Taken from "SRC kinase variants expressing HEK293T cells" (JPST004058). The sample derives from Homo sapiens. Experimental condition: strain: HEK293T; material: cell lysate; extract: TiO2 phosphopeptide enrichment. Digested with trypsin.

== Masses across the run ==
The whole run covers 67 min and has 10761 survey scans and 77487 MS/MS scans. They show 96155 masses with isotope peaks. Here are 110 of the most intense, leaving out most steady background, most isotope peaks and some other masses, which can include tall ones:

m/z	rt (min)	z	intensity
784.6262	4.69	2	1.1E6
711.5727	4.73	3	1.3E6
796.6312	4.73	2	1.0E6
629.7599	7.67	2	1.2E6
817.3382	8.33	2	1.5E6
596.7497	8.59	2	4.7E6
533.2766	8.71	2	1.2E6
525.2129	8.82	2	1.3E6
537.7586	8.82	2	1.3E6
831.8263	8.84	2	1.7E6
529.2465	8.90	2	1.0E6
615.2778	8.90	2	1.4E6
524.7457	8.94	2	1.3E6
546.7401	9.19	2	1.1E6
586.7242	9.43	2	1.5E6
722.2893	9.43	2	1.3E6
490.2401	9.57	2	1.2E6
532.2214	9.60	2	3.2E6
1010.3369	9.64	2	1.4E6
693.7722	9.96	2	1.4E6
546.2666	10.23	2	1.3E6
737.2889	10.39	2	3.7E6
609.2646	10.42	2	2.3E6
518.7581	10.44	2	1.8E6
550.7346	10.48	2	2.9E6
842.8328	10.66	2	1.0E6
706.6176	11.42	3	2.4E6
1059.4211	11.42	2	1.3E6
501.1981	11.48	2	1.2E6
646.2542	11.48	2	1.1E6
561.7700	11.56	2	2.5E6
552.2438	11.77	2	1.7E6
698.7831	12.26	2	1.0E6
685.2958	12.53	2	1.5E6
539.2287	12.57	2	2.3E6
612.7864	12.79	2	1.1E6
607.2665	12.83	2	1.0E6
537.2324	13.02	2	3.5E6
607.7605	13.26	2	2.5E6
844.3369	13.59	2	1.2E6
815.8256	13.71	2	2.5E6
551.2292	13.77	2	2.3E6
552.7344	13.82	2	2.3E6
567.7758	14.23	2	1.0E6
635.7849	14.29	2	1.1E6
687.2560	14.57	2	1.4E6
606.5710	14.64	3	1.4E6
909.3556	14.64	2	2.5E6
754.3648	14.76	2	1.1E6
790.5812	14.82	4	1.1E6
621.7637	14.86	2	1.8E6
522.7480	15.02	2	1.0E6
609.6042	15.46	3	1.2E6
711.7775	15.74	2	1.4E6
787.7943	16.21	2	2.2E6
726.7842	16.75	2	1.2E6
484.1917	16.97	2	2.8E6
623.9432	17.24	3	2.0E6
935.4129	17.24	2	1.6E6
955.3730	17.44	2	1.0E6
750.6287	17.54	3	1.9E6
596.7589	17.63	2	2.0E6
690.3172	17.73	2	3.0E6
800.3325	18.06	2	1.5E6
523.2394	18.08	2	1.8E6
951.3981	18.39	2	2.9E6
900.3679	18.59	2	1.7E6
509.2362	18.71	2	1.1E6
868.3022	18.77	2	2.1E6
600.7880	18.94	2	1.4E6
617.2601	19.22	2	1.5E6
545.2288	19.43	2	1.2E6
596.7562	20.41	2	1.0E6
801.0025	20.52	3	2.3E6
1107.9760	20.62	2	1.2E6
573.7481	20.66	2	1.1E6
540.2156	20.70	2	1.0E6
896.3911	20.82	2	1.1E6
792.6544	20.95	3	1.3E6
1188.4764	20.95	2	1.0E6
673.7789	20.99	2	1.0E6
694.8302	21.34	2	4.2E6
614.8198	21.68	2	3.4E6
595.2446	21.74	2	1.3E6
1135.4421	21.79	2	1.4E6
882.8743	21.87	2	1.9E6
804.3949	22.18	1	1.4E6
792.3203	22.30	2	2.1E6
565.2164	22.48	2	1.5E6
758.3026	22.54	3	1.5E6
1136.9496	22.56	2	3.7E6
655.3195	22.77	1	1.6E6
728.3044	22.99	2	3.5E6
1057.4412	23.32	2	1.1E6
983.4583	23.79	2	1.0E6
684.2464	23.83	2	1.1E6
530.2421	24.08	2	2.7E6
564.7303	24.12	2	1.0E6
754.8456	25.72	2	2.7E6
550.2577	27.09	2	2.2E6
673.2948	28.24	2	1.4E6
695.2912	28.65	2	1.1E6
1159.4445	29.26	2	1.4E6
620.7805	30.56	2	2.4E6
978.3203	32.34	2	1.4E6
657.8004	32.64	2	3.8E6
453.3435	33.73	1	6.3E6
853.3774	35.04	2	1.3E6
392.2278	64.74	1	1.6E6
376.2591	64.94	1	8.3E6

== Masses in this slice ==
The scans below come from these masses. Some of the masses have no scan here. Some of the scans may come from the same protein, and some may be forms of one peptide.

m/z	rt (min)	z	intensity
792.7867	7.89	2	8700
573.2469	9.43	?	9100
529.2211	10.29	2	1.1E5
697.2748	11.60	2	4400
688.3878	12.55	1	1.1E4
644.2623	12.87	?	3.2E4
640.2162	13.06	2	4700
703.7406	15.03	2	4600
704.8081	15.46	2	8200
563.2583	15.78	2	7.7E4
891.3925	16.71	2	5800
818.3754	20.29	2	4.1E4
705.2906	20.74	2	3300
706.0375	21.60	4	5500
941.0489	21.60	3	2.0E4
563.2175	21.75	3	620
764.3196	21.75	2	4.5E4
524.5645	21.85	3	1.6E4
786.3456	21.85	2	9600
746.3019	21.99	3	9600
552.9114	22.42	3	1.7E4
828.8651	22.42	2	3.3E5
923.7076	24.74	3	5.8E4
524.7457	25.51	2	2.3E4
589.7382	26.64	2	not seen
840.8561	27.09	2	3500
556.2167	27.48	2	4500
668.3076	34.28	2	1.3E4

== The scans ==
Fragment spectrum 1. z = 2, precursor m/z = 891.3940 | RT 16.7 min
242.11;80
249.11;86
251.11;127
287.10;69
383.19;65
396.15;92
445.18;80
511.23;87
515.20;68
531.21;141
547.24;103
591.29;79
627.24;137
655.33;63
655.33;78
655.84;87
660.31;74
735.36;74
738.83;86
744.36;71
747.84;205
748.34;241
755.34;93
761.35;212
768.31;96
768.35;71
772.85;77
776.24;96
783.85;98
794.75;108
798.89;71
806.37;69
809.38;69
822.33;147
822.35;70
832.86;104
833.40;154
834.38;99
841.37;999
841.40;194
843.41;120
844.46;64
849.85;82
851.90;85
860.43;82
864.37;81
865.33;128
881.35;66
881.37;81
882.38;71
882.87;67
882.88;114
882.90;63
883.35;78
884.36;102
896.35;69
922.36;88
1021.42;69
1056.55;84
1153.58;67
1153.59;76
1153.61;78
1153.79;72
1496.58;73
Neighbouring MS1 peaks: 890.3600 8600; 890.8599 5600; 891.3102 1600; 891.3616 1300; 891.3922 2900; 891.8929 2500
Best match: SEASSS(ph)PPVVTSSSHSR, 0.70; else SEASS(ph)SPPVVTSSSHSR, 0.25
The site of the modification is ambiguous.
Assignments under the best match:
660.31 y6
761.35 y7
860.43 y8
1056.55 y10
1153.59 y11
747.84 y14++
922.36 b9
1021.42 b10
655.33 y13-H3PO4++
738.83 y14-H2O++
798.89 y16-H3PO4++
531.21 b6-H3PO4
755.34 b16-H3PO4++
882.38 p-H2O++
882.88 p-NH3++

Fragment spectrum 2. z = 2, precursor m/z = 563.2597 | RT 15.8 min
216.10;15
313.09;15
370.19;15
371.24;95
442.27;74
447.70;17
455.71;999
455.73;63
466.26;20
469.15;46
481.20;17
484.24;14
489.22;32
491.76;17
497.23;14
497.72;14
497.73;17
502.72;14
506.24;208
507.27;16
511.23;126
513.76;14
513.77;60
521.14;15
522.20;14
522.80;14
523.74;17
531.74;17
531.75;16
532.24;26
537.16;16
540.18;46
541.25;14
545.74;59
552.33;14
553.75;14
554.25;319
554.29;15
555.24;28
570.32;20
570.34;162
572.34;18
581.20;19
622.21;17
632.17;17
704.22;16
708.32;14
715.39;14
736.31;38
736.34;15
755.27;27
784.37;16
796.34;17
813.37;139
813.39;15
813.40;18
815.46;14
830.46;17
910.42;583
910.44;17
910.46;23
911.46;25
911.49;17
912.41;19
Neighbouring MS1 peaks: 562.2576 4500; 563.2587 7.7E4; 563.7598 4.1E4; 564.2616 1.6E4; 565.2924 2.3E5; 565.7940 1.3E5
Best match: NTPY(ph)QAPVR, 0.99
Assignments:
371.24 y3
442.27 y4
570.34 y5
813.37 y6
910.42 y7
455.71 y7++
506.24 y8++
216.10 b2
755.27 b6
796.34 y6-NH3
497.23 y8-H2O++
497.72 y8-NH3++
554.25 p-H2O++
469.15 int. PY(ph)Q
540.18 int. PY(ph)QA
736.31 int. PY(ph)QAPV
497.73 y8-H2O++ iso1

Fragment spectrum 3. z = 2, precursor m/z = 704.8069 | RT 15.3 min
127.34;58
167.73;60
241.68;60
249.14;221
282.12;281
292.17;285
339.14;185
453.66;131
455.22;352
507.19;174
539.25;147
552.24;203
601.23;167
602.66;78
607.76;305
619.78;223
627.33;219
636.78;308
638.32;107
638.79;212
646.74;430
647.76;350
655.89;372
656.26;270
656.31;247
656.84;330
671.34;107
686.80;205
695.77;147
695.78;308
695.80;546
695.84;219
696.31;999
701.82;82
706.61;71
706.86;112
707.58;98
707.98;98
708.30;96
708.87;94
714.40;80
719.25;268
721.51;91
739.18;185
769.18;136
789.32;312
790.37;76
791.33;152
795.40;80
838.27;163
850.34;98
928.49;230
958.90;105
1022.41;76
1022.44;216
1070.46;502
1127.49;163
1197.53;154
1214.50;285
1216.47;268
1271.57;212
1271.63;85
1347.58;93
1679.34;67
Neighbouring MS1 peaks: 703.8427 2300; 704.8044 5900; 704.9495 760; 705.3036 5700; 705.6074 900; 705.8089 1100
Best match: HGSGPPSSGGGLY(ph)R, 0.90
Assignments:
789.32 y7
1070.46 y10
1127.49 y11
1214.50 y12
607.76 y12++
282.12 b3
339.14 b4
1216.47 b13-H2O
695.80 p-H2O++

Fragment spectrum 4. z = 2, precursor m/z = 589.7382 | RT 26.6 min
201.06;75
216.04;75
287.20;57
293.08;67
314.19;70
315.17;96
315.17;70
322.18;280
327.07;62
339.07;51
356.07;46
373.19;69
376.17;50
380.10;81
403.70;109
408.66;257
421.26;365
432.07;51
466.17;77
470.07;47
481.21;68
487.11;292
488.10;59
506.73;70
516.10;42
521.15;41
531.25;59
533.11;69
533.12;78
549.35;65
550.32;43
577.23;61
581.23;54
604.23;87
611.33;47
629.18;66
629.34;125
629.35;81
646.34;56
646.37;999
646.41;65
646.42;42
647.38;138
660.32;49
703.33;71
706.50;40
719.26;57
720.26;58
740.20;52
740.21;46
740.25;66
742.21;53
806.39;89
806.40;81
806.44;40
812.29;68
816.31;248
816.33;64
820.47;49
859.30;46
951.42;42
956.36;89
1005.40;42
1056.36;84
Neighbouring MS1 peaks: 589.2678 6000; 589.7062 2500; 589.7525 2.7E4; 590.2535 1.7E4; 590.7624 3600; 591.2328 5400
Best match: EY(ph)C(cam)PQVFR, 0.99
Assignments:
322.18 y2
421.26 y3
646.37 y5
806.40 y6
403.70 y6++
533.11 b3
629.34 y5-NH3
315.17 y5-NH3++
740.21 b5-H2O
581.23 p-NH3++

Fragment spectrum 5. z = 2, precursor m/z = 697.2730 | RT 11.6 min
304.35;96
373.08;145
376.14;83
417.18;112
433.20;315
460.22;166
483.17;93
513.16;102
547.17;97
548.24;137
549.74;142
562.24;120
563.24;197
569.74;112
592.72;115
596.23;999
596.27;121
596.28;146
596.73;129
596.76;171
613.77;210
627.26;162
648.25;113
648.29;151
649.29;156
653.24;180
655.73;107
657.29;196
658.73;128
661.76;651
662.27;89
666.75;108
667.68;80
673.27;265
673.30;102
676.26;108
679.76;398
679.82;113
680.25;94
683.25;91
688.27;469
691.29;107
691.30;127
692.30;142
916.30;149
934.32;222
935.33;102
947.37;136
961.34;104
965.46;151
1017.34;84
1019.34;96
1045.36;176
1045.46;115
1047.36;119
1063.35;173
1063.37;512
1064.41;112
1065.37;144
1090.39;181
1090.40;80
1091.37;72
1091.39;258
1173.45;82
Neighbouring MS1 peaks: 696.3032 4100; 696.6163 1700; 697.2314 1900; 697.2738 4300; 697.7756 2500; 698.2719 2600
Best match: AMKEY(ph)EEEER, 0.99
Assignments:
433.20 y3
562.24 y4
691.29 y5
934.32 y6
1063.35 y7
596.23 y8++
661.76 y9++
460.22 b4
961.34 b7
1090.39 b8
673.27 y5-H2O
916.30 y6-H2O
1045.36 y7-H2O
1173.45 y8-H2O
653.24 y9-NH3++
648.29 p-H3PO4++
688.27 p-H2O++
373.08 int. EY(ph)

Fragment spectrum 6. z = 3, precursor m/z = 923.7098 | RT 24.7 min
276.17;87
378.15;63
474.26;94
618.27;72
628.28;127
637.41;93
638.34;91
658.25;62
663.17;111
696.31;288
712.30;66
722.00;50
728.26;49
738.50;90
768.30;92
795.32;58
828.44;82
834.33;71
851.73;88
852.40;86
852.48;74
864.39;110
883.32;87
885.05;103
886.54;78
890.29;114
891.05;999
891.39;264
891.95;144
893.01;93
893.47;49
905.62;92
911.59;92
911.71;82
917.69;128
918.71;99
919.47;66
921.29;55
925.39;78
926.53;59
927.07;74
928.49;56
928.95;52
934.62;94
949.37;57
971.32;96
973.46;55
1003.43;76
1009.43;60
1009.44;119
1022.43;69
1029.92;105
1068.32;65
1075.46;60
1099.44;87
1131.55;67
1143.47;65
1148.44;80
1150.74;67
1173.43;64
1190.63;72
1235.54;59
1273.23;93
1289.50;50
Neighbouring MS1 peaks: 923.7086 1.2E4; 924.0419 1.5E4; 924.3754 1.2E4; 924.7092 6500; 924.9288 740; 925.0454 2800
Best match: TRS(ph)WDSSS(ph)PVDRPEPEAAS(ph)PTTR, 0.20; else T(ph)RSWDSSS(ph)PVDRPEPEAAS(ph)PTTR, 0.10; else TRS(ph)WDS(ph)SSPVDRPEPEAAS(ph)PTTR, 0.10; else TRS(ph)WDSS(ph)SPVDRPEPEAAS(ph)PTTR, 0.05
The site of the modification is ambiguous.
Assignments under the best match:
276.17 y2
474.26 y4
712.30 y6
1009.44 y9
1235.54 y11
618.27 y11++
696.31 y12++
1022.43 y18++
1148.44 b19++
628.28 b5-H3PO4
1099.44 b19-H3PO4++
1289.50 b22-NH3++
891.05 p-H3PO4+++
917.69 p-H2O+++

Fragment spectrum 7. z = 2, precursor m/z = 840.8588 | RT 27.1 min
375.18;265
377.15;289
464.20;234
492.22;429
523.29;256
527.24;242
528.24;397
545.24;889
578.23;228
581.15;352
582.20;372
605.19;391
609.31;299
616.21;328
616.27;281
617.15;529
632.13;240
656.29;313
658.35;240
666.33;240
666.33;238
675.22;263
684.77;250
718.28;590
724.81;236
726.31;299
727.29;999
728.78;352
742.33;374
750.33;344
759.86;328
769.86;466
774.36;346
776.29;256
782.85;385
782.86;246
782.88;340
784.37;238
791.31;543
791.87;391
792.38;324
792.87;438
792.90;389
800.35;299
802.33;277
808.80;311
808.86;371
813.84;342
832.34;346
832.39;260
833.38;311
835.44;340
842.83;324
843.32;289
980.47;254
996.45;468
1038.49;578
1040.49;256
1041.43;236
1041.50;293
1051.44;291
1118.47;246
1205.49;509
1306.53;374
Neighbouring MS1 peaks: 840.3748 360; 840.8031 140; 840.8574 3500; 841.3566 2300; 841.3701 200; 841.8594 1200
Best match: VQM(ox)TS(ph)PSSTGSPMFK, 0.90
Assignments:
609.31 y5
666.33 y6
1038.49 y10
1205.49 y11
1306.53 y12
727.29 y13++
791.31 y14++
718.28 y13-H2O++
742.33 y14-H3PO4++
545.24 b5-H3PO4
791.87 p-H3PO4++
832.34 p-NH3++
377.15 int. QM(ox)T

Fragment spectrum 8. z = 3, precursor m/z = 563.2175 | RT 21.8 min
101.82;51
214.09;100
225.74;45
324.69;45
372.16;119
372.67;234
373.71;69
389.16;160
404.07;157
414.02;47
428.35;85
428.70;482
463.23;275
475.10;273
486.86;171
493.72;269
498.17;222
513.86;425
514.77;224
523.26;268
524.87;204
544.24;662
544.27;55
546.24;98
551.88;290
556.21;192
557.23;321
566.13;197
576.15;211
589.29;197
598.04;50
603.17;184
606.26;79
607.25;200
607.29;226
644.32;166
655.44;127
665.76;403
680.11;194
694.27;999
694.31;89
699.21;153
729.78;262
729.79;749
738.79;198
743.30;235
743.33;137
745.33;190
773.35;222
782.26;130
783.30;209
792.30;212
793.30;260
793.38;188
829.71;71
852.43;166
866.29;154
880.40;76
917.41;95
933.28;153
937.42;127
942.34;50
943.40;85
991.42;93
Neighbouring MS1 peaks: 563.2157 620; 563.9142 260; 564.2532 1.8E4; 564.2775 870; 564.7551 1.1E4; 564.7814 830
Best match: DNAGY(ph)C(cam)ALHEAC(cam)AR, 0.99
Assignments:
606.26 y5
743.33 y6
372.16 y6++
428.70 y7++
544.24 y9++
665.76 y10++
694.27 y11++
729.78 y12++
486.86 y12+++
524.87 y13+++
389.16 y3-NH3
475.10 int. Y(ph)C(cam)A

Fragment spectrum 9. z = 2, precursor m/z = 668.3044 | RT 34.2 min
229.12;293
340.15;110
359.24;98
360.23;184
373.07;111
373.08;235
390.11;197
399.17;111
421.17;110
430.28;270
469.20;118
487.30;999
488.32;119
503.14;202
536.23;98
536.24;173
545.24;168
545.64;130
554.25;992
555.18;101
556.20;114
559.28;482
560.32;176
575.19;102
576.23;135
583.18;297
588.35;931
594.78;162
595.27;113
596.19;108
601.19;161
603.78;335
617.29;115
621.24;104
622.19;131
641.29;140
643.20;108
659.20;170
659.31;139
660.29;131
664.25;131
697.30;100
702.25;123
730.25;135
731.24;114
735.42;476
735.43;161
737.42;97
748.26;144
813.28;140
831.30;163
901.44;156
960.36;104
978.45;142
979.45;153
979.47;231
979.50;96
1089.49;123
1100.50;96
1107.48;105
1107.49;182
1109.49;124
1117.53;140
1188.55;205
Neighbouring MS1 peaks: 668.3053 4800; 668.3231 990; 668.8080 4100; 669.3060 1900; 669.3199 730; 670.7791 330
Best match: EVEY(ph)FTGALAR, 0.99
Assignments:
359.24 y3
430.28 y4
487.30 y5
588.35 y6
735.42 y7
978.45 y8
1107.48 y9
554.25 y9++
603.78 y10++
229.12 b2
601.19 b4
748.26 b5
1089.49 y9-H2O
545.24 y9-H2O++
1188.55 y10-H2O
594.78 y10-H2O++
595.27 y10-NH3++
340.15 b3-H2O
583.18 b4-H2O
730.25 b5-H2O
831.30 b6-H2O
659.31 p-H2O++
373.08 int. EY(ph)
979.45 y8 iso1

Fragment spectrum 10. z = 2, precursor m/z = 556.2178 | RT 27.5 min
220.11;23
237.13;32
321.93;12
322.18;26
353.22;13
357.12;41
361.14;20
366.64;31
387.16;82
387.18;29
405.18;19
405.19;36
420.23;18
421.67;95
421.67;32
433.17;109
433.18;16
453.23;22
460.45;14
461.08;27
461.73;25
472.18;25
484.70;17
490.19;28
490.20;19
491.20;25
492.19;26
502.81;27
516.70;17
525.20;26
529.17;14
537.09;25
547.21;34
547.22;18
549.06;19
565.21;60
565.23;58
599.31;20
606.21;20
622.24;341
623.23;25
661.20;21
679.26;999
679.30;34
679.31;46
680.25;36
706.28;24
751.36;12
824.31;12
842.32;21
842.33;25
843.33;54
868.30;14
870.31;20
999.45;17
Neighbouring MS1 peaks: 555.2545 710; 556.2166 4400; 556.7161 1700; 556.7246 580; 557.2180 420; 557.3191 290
Best match: (pyro)-QGTYGGY(ph)FR, 0.99
Assignments:
322.18 y2
565.21 y3
622.24 y4
679.26 y5
842.33 y6
421.67 y6++
472.18 y7++
433.17 b4
490.19 b5
547.22 b6
492.19 y8-NH3++
547.21 p-H2O++

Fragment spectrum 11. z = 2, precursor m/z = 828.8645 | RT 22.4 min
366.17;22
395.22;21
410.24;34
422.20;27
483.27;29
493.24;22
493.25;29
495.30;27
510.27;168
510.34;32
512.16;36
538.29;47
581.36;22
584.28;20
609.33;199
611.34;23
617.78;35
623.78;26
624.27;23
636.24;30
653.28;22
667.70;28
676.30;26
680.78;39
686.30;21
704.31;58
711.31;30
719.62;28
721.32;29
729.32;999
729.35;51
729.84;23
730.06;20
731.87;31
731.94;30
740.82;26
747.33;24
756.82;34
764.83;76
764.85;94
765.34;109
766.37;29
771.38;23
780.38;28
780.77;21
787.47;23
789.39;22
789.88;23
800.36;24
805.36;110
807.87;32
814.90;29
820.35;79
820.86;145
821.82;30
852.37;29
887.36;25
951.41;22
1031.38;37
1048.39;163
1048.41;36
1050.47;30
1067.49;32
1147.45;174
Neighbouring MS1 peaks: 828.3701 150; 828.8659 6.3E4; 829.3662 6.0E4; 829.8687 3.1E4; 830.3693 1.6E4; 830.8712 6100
Best match: GAAPNVVY(ph)TY(ph)TGKR, 0.99
Assignments:
704.31 y5
805.36 y6
1048.39 y7
1147.45 y8
680.78 y10++
729.32 y11++
764.83 y12++
800.36 y13++
510.27 b6
609.33 b7
852.37 b8
686.30 y5-H2O
1031.38 y7-NH3
493.24 b6-NH3
820.35 p-NH3++
410.24 int. PNVV
765.34 y12++ iso1
820.86 p-NH3++ iso1

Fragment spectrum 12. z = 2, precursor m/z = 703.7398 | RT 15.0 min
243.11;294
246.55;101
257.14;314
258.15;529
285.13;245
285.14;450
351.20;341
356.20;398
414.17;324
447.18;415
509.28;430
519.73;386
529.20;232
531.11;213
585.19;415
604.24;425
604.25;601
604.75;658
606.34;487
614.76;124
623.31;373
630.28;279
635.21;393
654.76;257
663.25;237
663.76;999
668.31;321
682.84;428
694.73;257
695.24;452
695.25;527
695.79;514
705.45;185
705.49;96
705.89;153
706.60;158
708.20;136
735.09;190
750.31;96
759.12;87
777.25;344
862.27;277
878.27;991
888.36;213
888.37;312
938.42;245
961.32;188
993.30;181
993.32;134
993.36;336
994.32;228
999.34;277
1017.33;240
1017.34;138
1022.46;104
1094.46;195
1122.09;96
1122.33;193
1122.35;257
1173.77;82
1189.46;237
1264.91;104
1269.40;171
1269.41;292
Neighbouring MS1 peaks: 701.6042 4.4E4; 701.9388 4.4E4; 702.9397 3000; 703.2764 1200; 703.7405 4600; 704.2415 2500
Best match: HFEDTSY(ph)GY(ph)K, 0.99
Assignments:
878.27 y6
993.30 y7
1122.35 y8
1269.41 y9
635.21 y9++
285.14 b2
414.17 b3
529.20 b4
1017.33 b8
257.14 a2
654.76 p-H3PO4++
694.73 p-H2O++

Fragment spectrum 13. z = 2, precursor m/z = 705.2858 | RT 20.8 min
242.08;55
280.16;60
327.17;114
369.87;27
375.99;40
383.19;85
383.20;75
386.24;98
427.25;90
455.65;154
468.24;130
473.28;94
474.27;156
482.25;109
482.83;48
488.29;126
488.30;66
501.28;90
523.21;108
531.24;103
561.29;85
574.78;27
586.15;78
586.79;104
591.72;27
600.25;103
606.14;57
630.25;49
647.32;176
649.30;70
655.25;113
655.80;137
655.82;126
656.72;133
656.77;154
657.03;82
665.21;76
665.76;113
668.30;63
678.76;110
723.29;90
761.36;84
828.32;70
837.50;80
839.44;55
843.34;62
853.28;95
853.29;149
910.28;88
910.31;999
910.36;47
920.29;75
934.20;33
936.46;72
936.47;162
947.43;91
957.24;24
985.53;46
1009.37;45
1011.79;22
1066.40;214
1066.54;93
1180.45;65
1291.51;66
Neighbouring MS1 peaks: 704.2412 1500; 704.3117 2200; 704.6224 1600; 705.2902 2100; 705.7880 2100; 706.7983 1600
Best match: ETIGVGSY(ph)SEC(cam)K, 0.90
Assignments:
523.21 y4
853.28 y6
910.31 y7
455.65 y7++
1009.37 y8
1066.40 y9
383.20 b4-H2O
482.25 b5-H2O

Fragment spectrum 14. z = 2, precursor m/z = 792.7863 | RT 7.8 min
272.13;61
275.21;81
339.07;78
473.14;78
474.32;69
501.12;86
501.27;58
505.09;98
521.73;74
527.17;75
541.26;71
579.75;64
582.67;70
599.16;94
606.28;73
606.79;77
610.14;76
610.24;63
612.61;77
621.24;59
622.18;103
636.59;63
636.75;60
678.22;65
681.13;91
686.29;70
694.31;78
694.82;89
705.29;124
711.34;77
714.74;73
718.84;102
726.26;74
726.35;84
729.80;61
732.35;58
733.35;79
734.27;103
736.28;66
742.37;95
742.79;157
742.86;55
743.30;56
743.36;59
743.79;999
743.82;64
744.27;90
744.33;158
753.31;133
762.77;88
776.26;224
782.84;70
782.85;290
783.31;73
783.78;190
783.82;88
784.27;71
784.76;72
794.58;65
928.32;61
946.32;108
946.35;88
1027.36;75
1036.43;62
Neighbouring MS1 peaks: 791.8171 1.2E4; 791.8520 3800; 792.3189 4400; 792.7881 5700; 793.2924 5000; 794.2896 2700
Best match: DRHDDY(ph)Y(ph)RER, 0.60
Assignments:
946.32 y5
272.13 b2
928.32 y5-H2O
726.26 y9-H2O++
621.24 b5-H2O
743.79 p-H3PO4++
783.78 p-H2O++
784.27 p-NH3++

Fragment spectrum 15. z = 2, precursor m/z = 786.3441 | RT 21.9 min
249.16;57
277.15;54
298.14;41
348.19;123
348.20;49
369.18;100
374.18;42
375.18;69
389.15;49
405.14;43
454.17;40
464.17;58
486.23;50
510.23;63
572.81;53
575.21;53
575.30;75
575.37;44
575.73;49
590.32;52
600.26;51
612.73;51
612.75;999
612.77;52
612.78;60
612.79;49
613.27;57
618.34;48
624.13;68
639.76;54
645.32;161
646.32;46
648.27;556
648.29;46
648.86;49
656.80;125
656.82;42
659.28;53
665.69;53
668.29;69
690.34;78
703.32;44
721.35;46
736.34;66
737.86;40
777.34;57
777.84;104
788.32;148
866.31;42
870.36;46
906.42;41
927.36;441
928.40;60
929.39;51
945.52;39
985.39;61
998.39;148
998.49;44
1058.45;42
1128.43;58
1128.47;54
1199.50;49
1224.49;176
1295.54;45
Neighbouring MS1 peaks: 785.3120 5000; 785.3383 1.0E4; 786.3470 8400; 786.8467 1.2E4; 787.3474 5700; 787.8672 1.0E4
Best match: IYAPEAPY(ph)TSHDK, 0.99
Assignments:
486.23 y4
927.36 y7
998.39 y8
1224.49 y10
612.75 y10++
1295.54 y11
648.27 y11++
277.15 b2
348.19 b3
645.32 b6
985.39 b8
639.76 y11-NH3++
249.16 a2
777.34 p-H2O++
777.84 p-NH3++
298.14 int. APE

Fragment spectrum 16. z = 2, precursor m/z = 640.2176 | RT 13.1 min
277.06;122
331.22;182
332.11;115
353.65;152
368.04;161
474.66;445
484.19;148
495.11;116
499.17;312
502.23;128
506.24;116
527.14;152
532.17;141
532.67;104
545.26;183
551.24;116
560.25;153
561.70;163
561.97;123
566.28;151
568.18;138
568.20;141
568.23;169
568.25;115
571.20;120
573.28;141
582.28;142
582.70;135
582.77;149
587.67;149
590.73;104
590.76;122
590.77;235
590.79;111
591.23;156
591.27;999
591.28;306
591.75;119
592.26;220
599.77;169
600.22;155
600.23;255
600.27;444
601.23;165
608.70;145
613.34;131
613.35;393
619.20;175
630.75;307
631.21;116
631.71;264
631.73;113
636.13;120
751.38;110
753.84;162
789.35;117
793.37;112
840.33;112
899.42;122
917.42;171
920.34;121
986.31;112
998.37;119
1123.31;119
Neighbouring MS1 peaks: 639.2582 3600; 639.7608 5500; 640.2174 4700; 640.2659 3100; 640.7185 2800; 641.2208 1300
Best match: unassigned

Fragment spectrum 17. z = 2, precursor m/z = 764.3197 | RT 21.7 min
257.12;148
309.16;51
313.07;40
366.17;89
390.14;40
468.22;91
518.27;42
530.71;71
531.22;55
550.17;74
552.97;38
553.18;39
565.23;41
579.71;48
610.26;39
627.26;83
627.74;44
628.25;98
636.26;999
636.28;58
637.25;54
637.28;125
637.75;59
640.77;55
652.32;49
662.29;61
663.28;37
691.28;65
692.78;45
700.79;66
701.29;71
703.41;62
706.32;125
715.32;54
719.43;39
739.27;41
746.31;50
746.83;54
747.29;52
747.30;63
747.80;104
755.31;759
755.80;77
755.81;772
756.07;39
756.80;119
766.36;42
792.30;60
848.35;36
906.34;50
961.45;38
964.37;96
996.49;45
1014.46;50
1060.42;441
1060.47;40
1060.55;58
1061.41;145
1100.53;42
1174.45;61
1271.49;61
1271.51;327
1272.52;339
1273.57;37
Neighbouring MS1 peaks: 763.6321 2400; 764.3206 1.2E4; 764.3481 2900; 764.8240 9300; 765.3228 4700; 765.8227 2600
Best match: QQPNPGNELC(cam)Y(ph)K, 0.99
Assignments:
390.14 y2
550.17 y3
792.30 y5
906.34 y6
1060.42 y8
530.71 y8++
1174.45 y9
1271.51 y10
636.26 y10++
257.12 b2
468.22 b4
627.26 y10-H2O++
627.74 y10-NH3++
691.28 y11-H2O++
848.35 b8-NH3
961.45 b9-NH3
715.32 p-H3PO4++
755.31 p-H2O++
755.81 p-NH3++
309.16 int. PNP
366.17 int. PNPG
1272.52 y10 iso1

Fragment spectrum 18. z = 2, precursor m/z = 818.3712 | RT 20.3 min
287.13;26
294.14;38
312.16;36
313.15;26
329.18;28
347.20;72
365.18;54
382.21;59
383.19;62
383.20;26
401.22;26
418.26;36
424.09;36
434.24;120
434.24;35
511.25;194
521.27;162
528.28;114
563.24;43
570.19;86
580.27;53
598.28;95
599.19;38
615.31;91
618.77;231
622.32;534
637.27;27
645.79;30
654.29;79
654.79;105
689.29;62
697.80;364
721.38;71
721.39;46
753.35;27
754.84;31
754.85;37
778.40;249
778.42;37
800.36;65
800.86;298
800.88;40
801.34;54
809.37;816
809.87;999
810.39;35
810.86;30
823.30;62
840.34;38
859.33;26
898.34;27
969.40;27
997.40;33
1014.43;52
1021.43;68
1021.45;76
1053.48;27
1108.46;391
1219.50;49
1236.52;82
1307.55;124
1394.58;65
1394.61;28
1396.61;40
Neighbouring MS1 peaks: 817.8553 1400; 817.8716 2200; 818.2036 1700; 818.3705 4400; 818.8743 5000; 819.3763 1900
Best match: QLSAQSY(ph)GVTSSTAR, 0.99
Assignments:
347.20 y3
434.24 y4
521.27 y5
622.32 y6
721.38 y7
778.40 y8
1021.43 y9
1108.46 y10
1236.52 y11
618.77 y11++
1307.55 y12
654.29 y12++
1394.58 y13
697.80 y13++
329.18 b3
528.28 b5
615.31 b6
1014.43 b9
1219.50 y11-NH3
689.29 y13-NH3++
312.16 b3-NH3
382.21 b4-H2O
383.19 b4-NH3
511.25 b5-NH3
598.28 b6-NH3
840.34 b7-H2O
898.34 b8-NH3
997.40 b9-NH3
809.37 p-H2O++
809.87 p-NH3++
287.13 int. SAQ
654.79 y12++ iso1

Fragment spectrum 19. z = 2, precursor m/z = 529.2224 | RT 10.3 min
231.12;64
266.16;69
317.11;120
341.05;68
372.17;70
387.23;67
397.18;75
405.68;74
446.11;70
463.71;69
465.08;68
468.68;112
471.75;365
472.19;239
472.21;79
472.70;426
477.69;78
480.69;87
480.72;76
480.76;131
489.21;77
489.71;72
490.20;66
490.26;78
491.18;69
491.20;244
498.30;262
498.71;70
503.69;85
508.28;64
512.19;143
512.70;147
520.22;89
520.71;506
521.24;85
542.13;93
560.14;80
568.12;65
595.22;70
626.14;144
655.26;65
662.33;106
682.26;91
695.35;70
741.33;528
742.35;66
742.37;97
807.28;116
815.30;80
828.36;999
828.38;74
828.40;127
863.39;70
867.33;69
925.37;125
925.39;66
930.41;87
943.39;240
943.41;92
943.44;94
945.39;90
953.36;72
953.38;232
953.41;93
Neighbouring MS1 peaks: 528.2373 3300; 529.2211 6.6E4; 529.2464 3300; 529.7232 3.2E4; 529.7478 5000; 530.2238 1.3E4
Best match: NDSY(ph)TLHK, 0.99
Assignments:
498.30 y4
741.33 y5
828.36 y6
943.39 y7
472.21 y7++
317.11 b3
560.14 b4
405.68 y6-H2O++
925.37 y7-H2O
542.13 b4-H2O
520.22 p-H2O++
520.71 p-NH3++

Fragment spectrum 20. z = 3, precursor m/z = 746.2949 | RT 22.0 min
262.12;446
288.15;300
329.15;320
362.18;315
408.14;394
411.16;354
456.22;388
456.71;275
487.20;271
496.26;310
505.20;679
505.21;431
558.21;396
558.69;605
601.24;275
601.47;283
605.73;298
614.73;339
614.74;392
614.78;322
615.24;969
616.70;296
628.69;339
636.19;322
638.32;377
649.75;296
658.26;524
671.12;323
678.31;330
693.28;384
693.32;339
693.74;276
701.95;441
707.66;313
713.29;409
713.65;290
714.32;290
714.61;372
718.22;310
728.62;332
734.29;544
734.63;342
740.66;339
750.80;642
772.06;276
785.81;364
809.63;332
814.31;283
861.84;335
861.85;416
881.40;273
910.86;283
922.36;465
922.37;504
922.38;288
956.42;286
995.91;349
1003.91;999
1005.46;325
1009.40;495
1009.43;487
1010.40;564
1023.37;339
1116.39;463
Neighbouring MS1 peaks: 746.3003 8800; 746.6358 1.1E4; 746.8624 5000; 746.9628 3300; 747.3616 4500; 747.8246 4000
Best match: DSTSQHDDDNISTTS(ph)GFSSR, 0.45; else DSTSQHDDDNISTT(ph)SGFSSR, 0.05
The site of the modification is ambiguous.
Assignments under the best match:
496.26 y4
411.16 y7++
922.37 y8
1009.40 y9
505.20 y9++
614.74 b11++
658.26 b12++
362.18 y7-H3PO4++
456.22 y9-H3PO4++
605.73 b11-H2O++
649.75 b12-NH3++
750.80 b14-NH3++
1023.37 b19-NH3++
1010.40 y9 iso1

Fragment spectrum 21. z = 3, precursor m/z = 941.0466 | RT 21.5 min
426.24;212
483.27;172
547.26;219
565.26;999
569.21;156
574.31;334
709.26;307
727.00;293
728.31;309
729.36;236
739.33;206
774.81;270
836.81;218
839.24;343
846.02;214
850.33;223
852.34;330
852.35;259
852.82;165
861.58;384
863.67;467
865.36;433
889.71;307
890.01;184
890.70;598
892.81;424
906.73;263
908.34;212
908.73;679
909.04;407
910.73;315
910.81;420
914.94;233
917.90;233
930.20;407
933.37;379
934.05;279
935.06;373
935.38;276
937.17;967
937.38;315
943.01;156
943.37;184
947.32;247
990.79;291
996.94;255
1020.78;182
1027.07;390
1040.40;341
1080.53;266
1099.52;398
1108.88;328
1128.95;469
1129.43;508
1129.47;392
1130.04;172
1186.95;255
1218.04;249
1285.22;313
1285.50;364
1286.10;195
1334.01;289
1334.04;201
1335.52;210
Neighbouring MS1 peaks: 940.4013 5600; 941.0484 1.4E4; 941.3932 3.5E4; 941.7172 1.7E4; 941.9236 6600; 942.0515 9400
Best match: GPPPTDPY(ph)GRPPPY(ph)DRGDY(ph)GPPGR, 0.85
Assignments:
426.24 y4
483.27 y5
852.34 y14++
1128.95 y18++
1285.50 y21++
1334.04 y22++
565.26 b6
709.26 y6-NH3
547.26 b6-H2O
935.06 p-H2O+++
935.38 p-NH3+++

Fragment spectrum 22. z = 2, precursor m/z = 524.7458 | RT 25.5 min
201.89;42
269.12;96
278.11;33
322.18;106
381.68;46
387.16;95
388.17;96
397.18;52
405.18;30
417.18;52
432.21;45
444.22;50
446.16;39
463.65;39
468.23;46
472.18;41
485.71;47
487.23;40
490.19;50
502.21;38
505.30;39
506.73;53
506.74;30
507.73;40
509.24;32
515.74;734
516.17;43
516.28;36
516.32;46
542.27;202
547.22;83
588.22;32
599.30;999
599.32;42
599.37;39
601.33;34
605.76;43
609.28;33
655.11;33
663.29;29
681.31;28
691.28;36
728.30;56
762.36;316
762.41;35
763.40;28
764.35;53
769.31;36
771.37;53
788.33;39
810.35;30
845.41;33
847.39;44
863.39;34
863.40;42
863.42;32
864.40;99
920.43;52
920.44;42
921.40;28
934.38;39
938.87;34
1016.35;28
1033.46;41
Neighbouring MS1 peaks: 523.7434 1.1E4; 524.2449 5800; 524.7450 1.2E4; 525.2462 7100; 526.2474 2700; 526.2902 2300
Best match: QGTYGGYFR, 0.99
Assignments:
322.18 y2
542.27 y4
599.30 y5
762.36 y6
863.40 y7
432.21 y7++
920.43 y8
468.23 y3-NH3
269.12 b3-H2O
490.19 b5-NH3
547.22 b6-NH3
515.74 p-H2O++
278.11 int. YGG

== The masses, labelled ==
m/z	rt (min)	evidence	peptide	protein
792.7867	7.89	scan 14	DRHDDY(ph)Y(ph)RER (uncertain)	CPSF6, if the peptide is right
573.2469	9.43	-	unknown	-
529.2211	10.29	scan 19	NDSY(ph)TLHK	PSMC5
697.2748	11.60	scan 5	AMKEY(ph)EEEER	CDC37
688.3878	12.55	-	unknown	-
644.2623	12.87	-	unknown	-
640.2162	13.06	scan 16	unknown	-
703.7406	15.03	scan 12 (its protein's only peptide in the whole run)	HFEDTSY(ph)GY(ph)K	SESN1 (rests on one peptide)
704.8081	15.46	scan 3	HGSGPPSSGGGLY(ph)R	CBX8
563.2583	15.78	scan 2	NTPY(ph)QAPVR	NUP153
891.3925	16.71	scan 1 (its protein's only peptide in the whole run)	SEASSS(ph)PPVVTSSSHSR (site uncertain)	SOX2 (rests on one peptide)
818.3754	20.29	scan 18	QLSAQSY(ph)GVTSSTAR	NUP153
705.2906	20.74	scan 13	ETIGVGSY(ph)SEC(cam)K	RPS6KA1
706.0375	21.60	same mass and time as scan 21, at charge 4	GPPPTDPY(ph)GRPPPY(ph)DRGDY(ph)GPPGR	CPSF6
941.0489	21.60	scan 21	GPPPTDPY(ph)GRPPPY(ph)DRGDY(ph)GPPGR	CPSF6
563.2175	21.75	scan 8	DNAGY(ph)C(cam)ALHEAC(cam)AR	BCOR
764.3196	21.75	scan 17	QQPNPGNELC(cam)Y(ph)K	TTLL12
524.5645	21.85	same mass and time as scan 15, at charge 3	IYAPEAPY(ph)TSHDK	PDS5A
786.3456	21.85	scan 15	IYAPEAPY(ph)TSHDK	PDS5A
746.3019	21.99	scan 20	DSTSQHDDDNISTTS(ph)GFSSR (only a guess)	NUP153, if the peptide is right
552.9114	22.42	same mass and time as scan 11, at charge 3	GAAPNVVY(ph)TY(ph)TGKR	CPSF6
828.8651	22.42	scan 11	GAAPNVVY(ph)TY(ph)TGKR	CPSF6
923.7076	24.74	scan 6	TRS(ph)WDSSS(ph)PVDRPEPEAAS(ph)PTTR (only a guess)	ZC3HC1, if the peptide is right
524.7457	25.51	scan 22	QGTYGGYFR	EIF3CL (or a close relative)
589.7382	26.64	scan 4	EY(ph)C(cam)PQVFR	PIP4K2C
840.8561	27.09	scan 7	VQM(ox)TS(ph)PSSTGSPMFK	NUP153
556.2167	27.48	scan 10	(pyro)-QGTYGGY(ph)FR	EIF3CL (or a close relative)
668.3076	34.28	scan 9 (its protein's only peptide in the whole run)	EVEY(ph)FTGALAR	ALKBH2 (rests on one peptide)

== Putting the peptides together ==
- Scans 2, 7 and 18: 3 peptides of Nuclear pore complex protein Nup153 (NUP153, P49790). These scans cover residues 280-288, 295-309 and 512-526 of its 1475 residues. Scan 20 may belong here too.
- Scans 11 and 21: 2 peptides of Cleavage and polyadenylation specificity factor subunit 6 (CPSF6, Q16630). These scans cover residues 67-80 and 377-400 of its 551 residues. Scan 14 may belong here too.